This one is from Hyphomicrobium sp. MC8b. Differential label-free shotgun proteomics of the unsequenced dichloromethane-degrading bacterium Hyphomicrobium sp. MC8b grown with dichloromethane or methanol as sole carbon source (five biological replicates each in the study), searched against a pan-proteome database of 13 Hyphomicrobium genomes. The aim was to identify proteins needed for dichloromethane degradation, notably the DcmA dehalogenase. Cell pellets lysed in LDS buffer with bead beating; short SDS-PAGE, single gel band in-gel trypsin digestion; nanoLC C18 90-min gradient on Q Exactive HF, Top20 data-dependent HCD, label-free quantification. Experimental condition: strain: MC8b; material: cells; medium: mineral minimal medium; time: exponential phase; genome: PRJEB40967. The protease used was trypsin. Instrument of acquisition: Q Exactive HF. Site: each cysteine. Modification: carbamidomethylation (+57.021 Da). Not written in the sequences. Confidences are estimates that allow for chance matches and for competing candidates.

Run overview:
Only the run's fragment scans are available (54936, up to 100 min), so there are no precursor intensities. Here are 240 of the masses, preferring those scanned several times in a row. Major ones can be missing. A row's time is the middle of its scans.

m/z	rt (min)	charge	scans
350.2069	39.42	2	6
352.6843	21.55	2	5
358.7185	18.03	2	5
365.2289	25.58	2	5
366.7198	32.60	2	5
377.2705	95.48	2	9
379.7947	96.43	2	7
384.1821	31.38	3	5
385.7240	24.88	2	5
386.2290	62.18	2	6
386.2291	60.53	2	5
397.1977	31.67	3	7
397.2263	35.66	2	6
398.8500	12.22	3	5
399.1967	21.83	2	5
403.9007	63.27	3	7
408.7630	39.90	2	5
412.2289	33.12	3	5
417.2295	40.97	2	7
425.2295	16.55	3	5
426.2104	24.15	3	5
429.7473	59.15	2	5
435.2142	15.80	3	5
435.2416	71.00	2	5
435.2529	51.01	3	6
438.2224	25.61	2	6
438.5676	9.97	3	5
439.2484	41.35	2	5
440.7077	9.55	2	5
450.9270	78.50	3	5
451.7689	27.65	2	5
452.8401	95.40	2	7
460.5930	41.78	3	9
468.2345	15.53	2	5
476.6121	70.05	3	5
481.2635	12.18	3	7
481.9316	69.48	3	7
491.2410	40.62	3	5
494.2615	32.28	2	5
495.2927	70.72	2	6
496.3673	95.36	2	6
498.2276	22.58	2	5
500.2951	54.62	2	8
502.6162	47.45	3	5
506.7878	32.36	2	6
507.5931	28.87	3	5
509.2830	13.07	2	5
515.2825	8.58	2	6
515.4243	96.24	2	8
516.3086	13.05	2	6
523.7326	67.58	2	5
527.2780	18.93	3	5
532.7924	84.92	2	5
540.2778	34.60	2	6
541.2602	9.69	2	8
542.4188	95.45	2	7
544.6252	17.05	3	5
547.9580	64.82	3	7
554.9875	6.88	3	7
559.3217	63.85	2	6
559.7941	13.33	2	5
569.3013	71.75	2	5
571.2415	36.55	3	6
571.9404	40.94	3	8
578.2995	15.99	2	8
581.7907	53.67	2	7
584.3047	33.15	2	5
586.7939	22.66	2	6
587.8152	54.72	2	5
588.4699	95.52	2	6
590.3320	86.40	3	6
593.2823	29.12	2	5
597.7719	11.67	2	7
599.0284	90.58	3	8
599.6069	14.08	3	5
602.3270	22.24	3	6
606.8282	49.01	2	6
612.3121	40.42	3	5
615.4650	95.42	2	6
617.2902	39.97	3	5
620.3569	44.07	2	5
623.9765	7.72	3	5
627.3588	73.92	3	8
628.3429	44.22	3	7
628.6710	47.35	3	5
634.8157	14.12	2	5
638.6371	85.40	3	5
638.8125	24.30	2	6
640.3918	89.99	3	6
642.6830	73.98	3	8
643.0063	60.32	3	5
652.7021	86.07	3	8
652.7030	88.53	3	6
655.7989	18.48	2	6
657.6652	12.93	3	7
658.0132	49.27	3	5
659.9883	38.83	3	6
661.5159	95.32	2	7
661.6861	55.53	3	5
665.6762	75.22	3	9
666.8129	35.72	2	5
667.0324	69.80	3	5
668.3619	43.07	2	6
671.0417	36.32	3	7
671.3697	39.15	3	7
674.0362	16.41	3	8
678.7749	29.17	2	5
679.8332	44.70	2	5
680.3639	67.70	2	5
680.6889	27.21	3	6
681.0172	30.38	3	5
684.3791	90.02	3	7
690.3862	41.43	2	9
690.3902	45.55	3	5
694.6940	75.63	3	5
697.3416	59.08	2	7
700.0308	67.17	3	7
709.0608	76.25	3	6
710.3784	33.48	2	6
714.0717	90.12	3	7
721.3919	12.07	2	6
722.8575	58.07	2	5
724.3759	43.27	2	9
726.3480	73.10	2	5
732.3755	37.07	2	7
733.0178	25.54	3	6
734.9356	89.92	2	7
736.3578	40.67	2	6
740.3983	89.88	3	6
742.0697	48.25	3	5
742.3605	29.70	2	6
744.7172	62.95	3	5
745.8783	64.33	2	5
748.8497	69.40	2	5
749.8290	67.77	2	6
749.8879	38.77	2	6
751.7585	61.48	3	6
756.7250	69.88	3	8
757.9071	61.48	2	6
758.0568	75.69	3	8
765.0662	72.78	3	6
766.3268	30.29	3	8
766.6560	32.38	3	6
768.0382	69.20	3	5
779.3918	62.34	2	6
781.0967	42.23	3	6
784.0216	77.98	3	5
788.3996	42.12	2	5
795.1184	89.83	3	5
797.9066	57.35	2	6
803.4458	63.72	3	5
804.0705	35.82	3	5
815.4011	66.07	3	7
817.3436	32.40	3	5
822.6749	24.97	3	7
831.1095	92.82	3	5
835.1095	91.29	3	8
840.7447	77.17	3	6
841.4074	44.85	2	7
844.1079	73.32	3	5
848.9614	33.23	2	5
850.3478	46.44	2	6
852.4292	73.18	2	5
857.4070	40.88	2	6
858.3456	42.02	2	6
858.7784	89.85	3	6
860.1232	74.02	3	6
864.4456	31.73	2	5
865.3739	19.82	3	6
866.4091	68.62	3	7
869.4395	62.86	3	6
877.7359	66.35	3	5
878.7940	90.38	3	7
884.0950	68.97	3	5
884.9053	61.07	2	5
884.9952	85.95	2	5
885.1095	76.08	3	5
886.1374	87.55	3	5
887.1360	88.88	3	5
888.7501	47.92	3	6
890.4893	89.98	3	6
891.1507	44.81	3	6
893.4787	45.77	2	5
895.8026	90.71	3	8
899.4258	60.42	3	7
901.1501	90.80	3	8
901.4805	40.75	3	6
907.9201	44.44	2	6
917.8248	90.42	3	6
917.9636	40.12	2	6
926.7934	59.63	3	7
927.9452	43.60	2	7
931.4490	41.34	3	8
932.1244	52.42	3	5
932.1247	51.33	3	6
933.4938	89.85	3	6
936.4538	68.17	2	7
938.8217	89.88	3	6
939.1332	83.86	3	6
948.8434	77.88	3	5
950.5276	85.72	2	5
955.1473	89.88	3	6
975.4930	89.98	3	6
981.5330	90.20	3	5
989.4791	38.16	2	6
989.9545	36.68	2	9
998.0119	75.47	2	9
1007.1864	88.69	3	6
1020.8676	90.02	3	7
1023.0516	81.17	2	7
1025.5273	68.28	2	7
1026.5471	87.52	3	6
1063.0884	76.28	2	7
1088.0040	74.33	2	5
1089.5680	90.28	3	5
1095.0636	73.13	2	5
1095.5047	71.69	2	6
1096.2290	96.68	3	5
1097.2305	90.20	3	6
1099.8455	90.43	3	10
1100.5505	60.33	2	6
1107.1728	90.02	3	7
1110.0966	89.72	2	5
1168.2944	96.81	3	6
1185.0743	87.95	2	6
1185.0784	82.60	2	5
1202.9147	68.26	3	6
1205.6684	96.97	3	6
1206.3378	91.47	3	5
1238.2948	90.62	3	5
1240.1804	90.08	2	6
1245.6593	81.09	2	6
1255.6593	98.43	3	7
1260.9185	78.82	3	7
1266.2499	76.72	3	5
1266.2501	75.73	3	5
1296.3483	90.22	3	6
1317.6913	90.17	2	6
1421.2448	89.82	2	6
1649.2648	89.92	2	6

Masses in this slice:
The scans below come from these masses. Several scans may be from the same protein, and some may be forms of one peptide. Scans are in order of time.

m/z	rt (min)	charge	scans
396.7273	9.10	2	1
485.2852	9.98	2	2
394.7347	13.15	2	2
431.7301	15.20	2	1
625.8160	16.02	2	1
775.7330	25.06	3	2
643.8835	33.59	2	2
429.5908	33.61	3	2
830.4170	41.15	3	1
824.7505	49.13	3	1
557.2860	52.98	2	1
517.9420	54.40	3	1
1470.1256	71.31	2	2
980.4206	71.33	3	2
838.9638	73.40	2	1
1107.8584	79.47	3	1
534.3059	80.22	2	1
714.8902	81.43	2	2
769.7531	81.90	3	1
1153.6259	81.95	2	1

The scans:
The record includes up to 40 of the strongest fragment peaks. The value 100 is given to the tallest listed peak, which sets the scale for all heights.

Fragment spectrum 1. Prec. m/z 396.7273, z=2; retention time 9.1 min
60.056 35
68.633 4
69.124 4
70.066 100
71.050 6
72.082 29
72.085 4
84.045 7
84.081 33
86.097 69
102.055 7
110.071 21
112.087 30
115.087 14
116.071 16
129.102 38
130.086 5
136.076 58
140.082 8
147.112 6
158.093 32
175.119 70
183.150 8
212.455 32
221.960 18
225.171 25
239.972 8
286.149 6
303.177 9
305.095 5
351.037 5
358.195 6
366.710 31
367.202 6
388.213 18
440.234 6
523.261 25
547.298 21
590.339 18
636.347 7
Sequence: RIGYGAR 90%
From: Electron transfer flavoprotein-ubiquinone oxidoreductase (SAMN04488557_2849, A0A1I7NQA5, Hyphomicrobium facile)
Peaks accounted for: 175.119: y1; 86.097: immonium L/I; 136.076: immonium Y; 158.093: y1-NH3; 112.087: immonium R-NH3; 523.261: y5; 547.298: b5; 388.213: parent-NH3++; 303.177: y3; 636.347: y6; 286.149: y3-NH3

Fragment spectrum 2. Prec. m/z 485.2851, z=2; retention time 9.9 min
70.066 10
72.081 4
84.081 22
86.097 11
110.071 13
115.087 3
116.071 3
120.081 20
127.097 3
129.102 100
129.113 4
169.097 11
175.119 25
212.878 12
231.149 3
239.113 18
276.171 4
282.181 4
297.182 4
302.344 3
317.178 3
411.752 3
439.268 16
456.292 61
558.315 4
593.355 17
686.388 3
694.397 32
Sequence: FKTHPAIR 98%
From: Electron transfer flavoprotein-ubiquinone oxidoreductase (SAMN04488557_2849, A0A1I7NQA5, Hyphomicrobium facile)
Peaks accounted for: 456.292: y4; 694.397: y6; 175.119: y1; 84.081: immonium K-NH3; 120.081: immonium F; 239.113: internal TH; 593.355: y5; 439.268: y4-NH3; 110.071: immonium H; 86.097: immonium L/I; 169.097: internal PA; 70.066: immonium P; 276.171: b2; 282.181: internal PAI; 297.182: y5++; 129.113: immonium R; 411.752: y7++

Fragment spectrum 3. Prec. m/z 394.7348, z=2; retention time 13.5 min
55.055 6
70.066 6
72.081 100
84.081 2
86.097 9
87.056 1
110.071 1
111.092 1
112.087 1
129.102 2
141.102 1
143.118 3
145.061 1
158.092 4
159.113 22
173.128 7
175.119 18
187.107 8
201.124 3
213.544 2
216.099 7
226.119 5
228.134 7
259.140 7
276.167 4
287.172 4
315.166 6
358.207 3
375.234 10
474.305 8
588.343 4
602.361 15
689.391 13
Sequence: VSGAVVTR 99%
From: Do/DeqQ family serine protease (SAMN04488557_1597, A0A1I7NCP5, Hyphomicrobium facile)
Peaks accounted for: 72.081: immonium V; 159.113: a2; 175.119: y1; 602.361: y6; 689.391: y7; 375.234: y3; 474.305: y4; 187.107: b2; 173.128: internal VT-CO; 228.134: internal GAV; 216.099: internal SGA; 259.140: y2-NH3; 315.166: b4; 226.119: b3-H2O; 276.167: y2; 158.092: y1-NH3; 287.172: a4; 201.124: internal VT; 358.207: y3-NH3; 145.061: internal SG; 112.087: immonium R-NH3

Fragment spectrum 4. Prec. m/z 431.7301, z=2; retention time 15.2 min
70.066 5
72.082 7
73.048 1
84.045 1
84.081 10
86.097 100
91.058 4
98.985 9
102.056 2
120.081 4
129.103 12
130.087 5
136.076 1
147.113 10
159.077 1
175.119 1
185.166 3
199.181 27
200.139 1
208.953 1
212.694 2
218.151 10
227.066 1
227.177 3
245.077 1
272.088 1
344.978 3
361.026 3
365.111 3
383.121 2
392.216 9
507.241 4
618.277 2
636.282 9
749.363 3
Sequence: LLEDSSAK 99%
Peaks accounted for: 86.097: immonium L/I; 199.181: a2; 129.103: y1-H2O; 147.113: y1; 84.081: immonium K-NH3; 218.151: y2; 636.282: y6; 392.216: y4; 130.087: y1-NH3; 507.241: y5; 227.177: b2; 749.363: y7; 102.056: immonium E; 618.277: y6-H2O; 245.077: internal ED; 200.139: y2-H2O; 227.066: internal ED-H2O; 84.045: immonium E-H2O; 159.077: internal SA

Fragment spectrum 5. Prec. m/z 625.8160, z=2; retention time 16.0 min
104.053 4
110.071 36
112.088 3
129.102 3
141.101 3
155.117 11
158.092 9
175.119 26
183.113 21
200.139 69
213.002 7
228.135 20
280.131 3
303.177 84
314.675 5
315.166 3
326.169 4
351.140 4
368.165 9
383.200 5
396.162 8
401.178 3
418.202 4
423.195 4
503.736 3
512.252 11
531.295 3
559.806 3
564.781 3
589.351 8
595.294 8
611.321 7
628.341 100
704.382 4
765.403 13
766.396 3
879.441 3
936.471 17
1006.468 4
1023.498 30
Sequence: NLSGNHPLDGAR 99%
From: Do/DeqQ family serine protease (SAMN04488557_1597, A0A1I7NCP5, Hyphomicrobium facile)
Peaks accounted for: 628.341: y6; 303.177: y3; 200.139: a2; 110.071: immonium H; 1023.498: y10; 175.119: y1; 228.135: b2; 936.471: y9; 765.403: y7; 512.252: y10++; 158.092: y1-NH3; 396.162: internal SGNH; 611.321: y6-NH3; 383.200: y7++; 314.675: y6++; 418.202: y4; 1006.468: y10-NH3; 326.169: internal PLD; 531.295: y5; 112.088: immonium R-NH3; 315.166: b3; 503.736: y10-NH3++; 401.178: y4-NH3; 879.441: y8

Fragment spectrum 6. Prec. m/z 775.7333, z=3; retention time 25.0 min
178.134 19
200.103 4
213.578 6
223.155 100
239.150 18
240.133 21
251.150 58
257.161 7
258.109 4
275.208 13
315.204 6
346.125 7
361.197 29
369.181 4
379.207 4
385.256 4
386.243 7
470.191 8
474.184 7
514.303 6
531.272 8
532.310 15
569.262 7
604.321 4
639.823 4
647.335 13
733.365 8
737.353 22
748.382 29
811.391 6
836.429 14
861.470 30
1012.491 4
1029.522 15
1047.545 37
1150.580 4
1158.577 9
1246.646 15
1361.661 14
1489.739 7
Sequence: no confident match

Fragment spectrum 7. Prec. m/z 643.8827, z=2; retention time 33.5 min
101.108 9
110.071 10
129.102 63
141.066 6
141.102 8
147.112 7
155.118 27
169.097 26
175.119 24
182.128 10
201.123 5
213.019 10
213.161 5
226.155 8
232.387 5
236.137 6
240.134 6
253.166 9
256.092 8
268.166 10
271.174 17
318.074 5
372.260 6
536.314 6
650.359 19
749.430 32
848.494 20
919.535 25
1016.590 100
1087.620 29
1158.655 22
Sequence: KAAPAVVNVYVR 99%
From: Do/DeqQ family serine protease (SAMN04488557_1597, A0A1I7NCP5, Hyphomicrobium facile)
Peaks accounted for: 1016.590: y9; 749.430: y6; 1087.620: y10; 169.097: internal AP; 919.535: y8; 175.119: y1; 1158.655: y11; 848.494: y7; 650.359: y5; 271.174: b3; 268.166: internal PAV; 182.128: b2-H2O; 253.166: b3-H2O; 101.108: a1; 141.102: internal AP-CO; 536.314: y4; 240.134: internal AAP

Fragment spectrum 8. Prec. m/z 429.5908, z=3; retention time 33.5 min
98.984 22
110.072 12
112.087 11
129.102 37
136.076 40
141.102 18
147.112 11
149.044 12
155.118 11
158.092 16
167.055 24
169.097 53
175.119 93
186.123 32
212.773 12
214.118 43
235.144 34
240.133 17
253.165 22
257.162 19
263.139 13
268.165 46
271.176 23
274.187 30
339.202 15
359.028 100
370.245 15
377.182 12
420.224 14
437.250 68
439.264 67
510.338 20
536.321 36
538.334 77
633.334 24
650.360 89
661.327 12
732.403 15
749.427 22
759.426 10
Same neutral mass as scan 7, in a different charge state and at about the same time. The peaks in common include scan 7's b3, y1, y4, y5 and y6.
Sequence: KAAPAVVNVYVR 99%
From: Do/DeqQ family serine protease (SAMN04488557_1597, A0A1I7NCP5, Hyphomicrobium facile)
Peaks accounted for: 175.119: y1; 650.360: y5; 538.334: b6; 437.250: y3; 439.264: b5; 169.097: internal AP; 268.165: internal PAV; 214.118: internal VN; 136.076: immonium Y; 536.321: y4; 235.144: internal VY-CO; 186.123: internal VN-CO; 274.187: y2; 633.334: y5-NH3; 271.176: b3; 749.427: y6; 253.165: b3-H2O; 510.338: a6; 257.162: y2-NH3; 141.102: internal AP-CO; 240.133: internal AAP; 158.092: y1-NH3; 339.202: internal APAV; 732.403: y6-NH3; 420.224: y3-NH3; 263.139: internal VY; 377.182: internal NVY; 112.087: immonium R-NH3

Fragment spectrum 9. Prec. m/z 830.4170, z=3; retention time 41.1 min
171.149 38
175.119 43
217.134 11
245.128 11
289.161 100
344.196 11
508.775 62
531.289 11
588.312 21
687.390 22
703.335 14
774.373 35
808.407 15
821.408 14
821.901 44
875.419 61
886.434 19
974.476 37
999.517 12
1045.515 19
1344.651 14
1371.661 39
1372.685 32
Sequence: VVPFKPQNM[Oxidation]SNNAAVTADGGEIGR at M+1 65%; alternatively VVP[Oxidation]FKPQNMSNNAAVTADGGEIGR at M+1 10%; alternatively VVPFKP[Oxidation]QNMSNNAAVTADGGEIGR at M+1 10%
From: Cobyric acid synthase (cobQ, A0A1I7MVW1, Hyphomicrobium facile)
Peaks accounted for (top candidate): 875.419: y9; 175.119: y1; 171.149: a2; 774.373: y8; 1372.685: b12; 588.312: y6; 1045.515: y11; 1344.651: y14; 703.335: y7; 217.134: internal PF-CO; 344.196: internal VPF; 531.289: y5; 245.128: internal PF

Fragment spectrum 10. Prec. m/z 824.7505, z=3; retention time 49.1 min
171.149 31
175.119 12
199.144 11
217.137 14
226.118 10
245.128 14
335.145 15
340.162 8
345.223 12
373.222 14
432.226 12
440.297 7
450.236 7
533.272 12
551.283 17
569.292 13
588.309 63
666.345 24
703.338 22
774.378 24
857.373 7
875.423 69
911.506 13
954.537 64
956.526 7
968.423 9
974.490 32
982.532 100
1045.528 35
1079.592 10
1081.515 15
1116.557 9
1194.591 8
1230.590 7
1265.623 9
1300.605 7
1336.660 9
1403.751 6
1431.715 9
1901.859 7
Sequence: VVPFKPQNMSNNAAVTADGGEIGR 99%
From: Cobyric acid synthase (cobQ, A0A1I7MVW1, Hyphomicrobium facile)
Peaks accounted for: 875.423: y9; 588.309: y6; 1045.528: y11; 974.490: y10; 171.149: a2; 774.378: y8; 703.338: y7; 373.222: internal PFK; 245.128: internal PF; 345.223: y3; 175.119: y1; 199.144: b2; 226.118: internal PQ; 1116.557: y12; 340.162: internal PQN; 1901.859: y19

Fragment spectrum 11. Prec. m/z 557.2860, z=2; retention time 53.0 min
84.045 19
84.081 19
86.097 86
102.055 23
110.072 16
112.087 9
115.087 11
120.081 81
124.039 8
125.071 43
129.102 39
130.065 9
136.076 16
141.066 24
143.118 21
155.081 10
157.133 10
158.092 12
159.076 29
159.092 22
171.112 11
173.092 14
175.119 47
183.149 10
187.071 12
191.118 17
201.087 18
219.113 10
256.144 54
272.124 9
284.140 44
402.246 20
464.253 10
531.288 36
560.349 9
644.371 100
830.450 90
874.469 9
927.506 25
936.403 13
Sequence: GEPWLEQVR 99%
Peaks accounted for: 644.371: y5; 830.450: y6; 86.097: immonium L/I; 256.144: internal PW-CO; 175.119: y1; 284.140: internal PW; 531.288: y4; 159.076: a2; 927.506: y7; 102.055: immonium E; 159.092: immonium W; 402.246: y3; 84.045: immonium E-H2O; 158.092: y1-NH3; 187.071: b2; 464.253: y7++; 112.087: immonium R-NH3

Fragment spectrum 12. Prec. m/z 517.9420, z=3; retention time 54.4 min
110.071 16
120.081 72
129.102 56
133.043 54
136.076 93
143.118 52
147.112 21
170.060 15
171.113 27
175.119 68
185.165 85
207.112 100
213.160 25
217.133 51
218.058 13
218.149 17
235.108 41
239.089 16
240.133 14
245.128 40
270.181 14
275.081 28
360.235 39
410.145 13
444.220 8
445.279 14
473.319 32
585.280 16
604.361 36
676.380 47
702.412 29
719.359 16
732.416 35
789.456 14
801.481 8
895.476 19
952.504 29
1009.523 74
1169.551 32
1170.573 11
Sequence: VLGLCGGYQMLGKR 99%
From: Cobyric acid synthase (cobQ, A0A1I7MVW1, Hyphomicrobium facile)
Peaks accounted for: 136.076: immonium Y; 185.165: a2; 1009.523: y9; 175.119: y1; 133.043: immonium C(cam); 143.118: internal LG-CO; 360.235: y3; 604.361: y5; 732.416: y6; 473.319: y4; 1169.551: y10; 952.504: y8; 275.081: internal CGG; 171.113: internal LG; 213.160: b2; 895.476: y7; 585.280: y10++; 270.181: b3; 218.058: internal CG

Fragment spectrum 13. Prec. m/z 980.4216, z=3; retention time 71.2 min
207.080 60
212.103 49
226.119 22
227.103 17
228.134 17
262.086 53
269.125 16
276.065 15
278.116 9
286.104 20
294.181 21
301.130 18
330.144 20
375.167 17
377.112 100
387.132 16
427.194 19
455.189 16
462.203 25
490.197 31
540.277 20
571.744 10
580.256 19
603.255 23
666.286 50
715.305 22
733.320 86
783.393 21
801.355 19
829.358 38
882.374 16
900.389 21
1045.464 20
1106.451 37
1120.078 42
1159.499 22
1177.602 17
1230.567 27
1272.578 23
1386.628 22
Sequence: TCDIKDPSQNINWTCPEGGGGPNYAGM 90%
From: Electron transfer flavoprotein-ubiquinone oxidoreductase (SAMN04488557_2849, A0A1I7NQA5, Hyphomicrobium facile)
Peaks accounted for: 377.112: b3; 733.320: b6; 207.080: y2; 262.086: b2; 212.103: internal PN; 1106.451: y12; 490.197: b4; 462.203: a4; 1272.578: b11; 1159.499: b10; 1386.628: b12; 715.305: b6-H2O; 900.389: b8-NH3; 1045.464: b9; 540.277: internal PSQNI; 580.256: b10++; 427.194: internal PSQN; 301.130: internal NW; 375.167: internal PNY; 228.134: internal NI; 227.103: internal PE; 269.125: internal GPN; 387.132: internal CPE; 455.189: internal PEGGGG; 276.065: internal CD; 571.744: b10-NH3++; 278.116: y3

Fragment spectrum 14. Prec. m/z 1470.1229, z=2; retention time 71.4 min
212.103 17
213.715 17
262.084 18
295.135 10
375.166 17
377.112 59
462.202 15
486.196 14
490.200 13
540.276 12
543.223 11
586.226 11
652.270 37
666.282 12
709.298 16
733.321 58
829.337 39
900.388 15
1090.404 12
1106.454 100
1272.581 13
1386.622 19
Same neutral mass as scan 13, at another charge and at about the same time. The peaks in common include that scan's b2, b3, b4, b6, b11, b12 and y12.
Sequence: TCDIKDPSQNINWTCPEGGGGPNYAGM 90%
From: Electron transfer flavoprotein-ubiquinone oxidoreductase (SAMN04488557_2849, A0A1I7NQA5, Hyphomicrobium facile)
Peaks accounted for: 1106.454: y12; 377.112: b3; 733.321: b6; 652.270: y6; 1386.622: b12; 262.084: b2; 212.103: internal PN; 375.166: internal PNY; 709.298: y7; 462.202: a4; 900.388: b8-NH3; 490.200: b4; 1272.581: b11; 540.276: internal PSQNI

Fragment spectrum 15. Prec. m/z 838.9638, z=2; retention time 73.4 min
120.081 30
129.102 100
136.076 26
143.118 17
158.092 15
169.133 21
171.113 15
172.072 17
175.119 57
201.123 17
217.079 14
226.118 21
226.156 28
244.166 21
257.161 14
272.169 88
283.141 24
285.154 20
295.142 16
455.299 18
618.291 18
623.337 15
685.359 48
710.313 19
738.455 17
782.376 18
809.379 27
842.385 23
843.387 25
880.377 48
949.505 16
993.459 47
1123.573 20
Sequence: unknown

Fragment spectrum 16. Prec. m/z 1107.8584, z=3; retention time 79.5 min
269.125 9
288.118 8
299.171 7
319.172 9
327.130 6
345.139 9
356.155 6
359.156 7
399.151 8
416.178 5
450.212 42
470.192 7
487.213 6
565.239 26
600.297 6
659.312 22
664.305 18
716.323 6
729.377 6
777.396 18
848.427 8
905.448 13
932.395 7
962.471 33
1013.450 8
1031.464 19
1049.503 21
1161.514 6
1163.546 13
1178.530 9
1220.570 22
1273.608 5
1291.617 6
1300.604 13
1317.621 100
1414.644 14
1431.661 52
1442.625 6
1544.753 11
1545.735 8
Sequence: SEVGQSD[Methyl]SQVFIQTDAAINPGNSGGALVDMSGR 50%; alternatively SE[Methyl]VGQSDSQVFIQTDAAINPGNSGGALVDMSGR 35%
From: Do/DeqQ family serine protease (SAMN04488557_1597, A0A1I7NCP5, Hyphomicrobium facile)
Peaks accounted for (top candidate): 1317.621: y14; 1431.661: y15; 450.212: y4; 962.471: y10; 565.239: y5; 1220.570: y13; 659.312: y14++; 1049.503: y11; 1031.464: b10; 664.305: y6; 777.396: y7; 1414.644: y15-NH3; 1163.546: y12; 905.448: y9; 1300.604: y14-NH3; 1544.753: y16; 269.125: internal NPG; 1178.530: b11; 319.172: y3; 345.139: internal QSD[Methyl]; 1013.450: b10-H2O; 848.427: y8; 288.118: internal TDA; 932.395: b9; 359.156: internal TDAA; 299.171: internal AIN; 1291.617: b12; 356.155: internal PGNS; 327.130: internal QSD[Methyl]-H2O; 1161.514: b11-NH3; 1273.608: b12-H2O; 416.178: internal QTDA

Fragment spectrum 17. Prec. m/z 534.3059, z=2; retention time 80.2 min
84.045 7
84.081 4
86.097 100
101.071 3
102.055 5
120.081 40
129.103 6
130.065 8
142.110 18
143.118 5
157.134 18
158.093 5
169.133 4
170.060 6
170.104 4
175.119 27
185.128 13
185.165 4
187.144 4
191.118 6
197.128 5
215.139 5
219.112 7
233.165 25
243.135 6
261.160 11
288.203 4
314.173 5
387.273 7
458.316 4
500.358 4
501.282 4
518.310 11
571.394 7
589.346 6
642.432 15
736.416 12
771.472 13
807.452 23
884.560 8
Sequence: IFAFAPVFR 99%
From: Lysyl-tRNA synthetase (HYPDE_31458, N0BBS7, Hyphomicrobium denitrificans)
Peaks accounted for: 86.097: immonium L/I; 120.081: immonium F; 175.119: y1; 233.165: a2; 807.452: y7; 736.416: y6; 518.310: y4; 261.160: b2; 219.112: internal FA; 191.118: internal FA-CO; 589.346: y5; 197.128: internal PV; 158.093: y1-NH3; 501.282: y4-NH3; 169.133: internal PV-CO

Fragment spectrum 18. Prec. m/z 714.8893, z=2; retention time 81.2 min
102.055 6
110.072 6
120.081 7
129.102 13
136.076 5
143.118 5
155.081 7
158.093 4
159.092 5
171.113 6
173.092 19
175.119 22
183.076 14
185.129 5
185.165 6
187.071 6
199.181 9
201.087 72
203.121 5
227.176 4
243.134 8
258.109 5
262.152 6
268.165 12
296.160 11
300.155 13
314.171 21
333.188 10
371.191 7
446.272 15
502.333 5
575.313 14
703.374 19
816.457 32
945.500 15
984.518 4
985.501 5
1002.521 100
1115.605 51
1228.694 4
Sequence: unidentified

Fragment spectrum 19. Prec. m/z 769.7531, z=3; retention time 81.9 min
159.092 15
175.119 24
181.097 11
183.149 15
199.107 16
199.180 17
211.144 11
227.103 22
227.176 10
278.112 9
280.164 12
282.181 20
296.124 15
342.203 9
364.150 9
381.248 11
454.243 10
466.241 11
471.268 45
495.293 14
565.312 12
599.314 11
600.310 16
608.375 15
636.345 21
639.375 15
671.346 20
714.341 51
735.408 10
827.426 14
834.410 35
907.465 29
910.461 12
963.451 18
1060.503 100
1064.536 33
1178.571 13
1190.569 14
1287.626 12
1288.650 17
Sequence: LLDPSVPIAINLPEYAEPAQR at M+1 99%
From: Electron transfer flavoprotein-ubiquinone oxidoreductase (SAMN04488557_2849, A0A1I7NQA5, Hyphomicrobium facile)
Peaks accounted for: 1060.503: y9; 471.268: y4; 834.410: y7; 175.119: y1; 227.103: internal PE; 671.346: y6; 282.181: internal PIA; 963.451: y8; 199.180: a2; 600.310: y5; 199.107: internal PE-CO; 183.149: internal PI-CO; 1287.626: y11; 381.248: internal VPIA; 211.144: internal PI; 227.176: b2; 454.243: y4-NH3; 342.203: b3; 364.150: internal EYA

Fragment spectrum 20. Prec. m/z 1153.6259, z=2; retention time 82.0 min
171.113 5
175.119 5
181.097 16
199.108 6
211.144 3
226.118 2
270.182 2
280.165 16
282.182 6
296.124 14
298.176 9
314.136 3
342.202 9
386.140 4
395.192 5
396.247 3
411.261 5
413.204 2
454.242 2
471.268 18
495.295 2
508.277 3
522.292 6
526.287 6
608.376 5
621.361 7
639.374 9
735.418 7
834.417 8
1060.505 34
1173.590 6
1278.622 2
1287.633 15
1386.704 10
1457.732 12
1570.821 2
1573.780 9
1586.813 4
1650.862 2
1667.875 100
Sequence: LLDPSVPIAINLPEYAEPAQR 90%
From: Electron transfer flavoprotein-ubiquinone oxidoreductase (SAMN04488557_2849, A0A1I7NQA5, Hyphomicrobium facile)
Peaks accounted for: 1060.505: y9; 471.268: y4; 1287.633: y11; 342.202: b3; 834.417: y7; 526.287: b5; 282.182: internal PIA; 1173.590: y10; 175.119: y1; 508.277: b5-H2O; 454.242: y4-NH3; 413.204: internal LDPS

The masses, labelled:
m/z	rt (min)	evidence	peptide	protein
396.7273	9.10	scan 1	RIGYGAR	Electron transfer flavoprotein-ubiquinone oxidoreductase (A0A1I7NQA5)
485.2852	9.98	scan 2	FKTHPAIR	Electron transfer flavoprotein-ubiquinone oxidoreductase (A0A1I7NQA5)
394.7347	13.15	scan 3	VSGAVVTR	Do/DeqQ family serine protease (A0A1I7NCP5)
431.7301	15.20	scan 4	LLEDSSAK	-
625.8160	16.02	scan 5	NLSGNHPLDGAR	Do/DeqQ family serine protease (A0A1I7NCP5)
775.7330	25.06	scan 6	unknown	-
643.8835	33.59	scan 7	KAAPAVVNVYVR	Do/DeqQ family serine protease (A0A1I7NCP5)
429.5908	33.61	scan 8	KAAPAVVNVYVR	Do/DeqQ family serine protease (A0A1I7NCP5)
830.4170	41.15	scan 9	VVPFKPQNM[Oxidation]SNNAAVTADGGEIGR at M+1 (site uncertain)	cobQ
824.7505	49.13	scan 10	VVPFKPQNMSNNAAVTADGGEIGR	cobQ
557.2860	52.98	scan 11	GEPWLEQVR	-
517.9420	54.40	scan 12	VLGLCGGYQMLGKR	cobQ
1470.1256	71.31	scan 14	TCDIKDPSQNINWTCPEGGGGPNYAGM	Electron transfer flavoprotein-ubiquinone oxidoreductase (A0A1I7NQA5)
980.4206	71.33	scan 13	TCDIKDPSQNINWTCPEGGGGPNYAGM	Electron transfer flavoprotein-ubiquinone oxidoreductase (A0A1I7NQA5)
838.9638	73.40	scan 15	unknown	-
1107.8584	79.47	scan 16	SEVGQSD[Methyl]SQVFIQTDAAINPGNSGGALVDMSGR (site uncertain)	Do/DeqQ family serine protease (A0A1I7NCP5)
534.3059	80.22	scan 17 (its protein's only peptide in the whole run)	IFAFAPVFR	Lysyl-tRNA synthetase (N0BBS7) (rests on one peptide)
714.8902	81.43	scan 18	unknown	-
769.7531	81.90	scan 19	LLDPSVPIAINLPEYAEPAQR at M+1	Electron transfer flavoprotein-ubiquinone oxidoreductase (A0A1I7NQA5)
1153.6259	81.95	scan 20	LLDPSVPIAINLPEYAEPAQR	Electron transfer flavoprotein-ubiquinone oxidoreductase (A0A1I7NQA5)

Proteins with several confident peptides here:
- Scans 1, 2, 13, 14, 19 and 20: 4 peptides of Electron transfer flavoprotein-ubiquinone oxidoreductase (SAMN04488557_2849, A0A1I7NQA5, Hyphomicrobium facile). These scans cover residues 289-296, 304-310, 483-503 and 534-560 of its 560 residues.
- Scans 3, 5, 7, 8 and 16: 4 peptides of Do/DeqQ family serine protease (SAMN04488557_1597, A0A1I7NCP5, Hyphomicrobium facile). These scans cover residues 54-65, 203-235, 300-307 and 382-393 of its 477 residues.
- Scans 9, 10 and 12: 2 peptides of Cobyric acid synthase (cobQ, A0A1I7MVW1, Hyphomicrobium facile). These scans cover residues 35-58 and 334-347 of its 490 residues.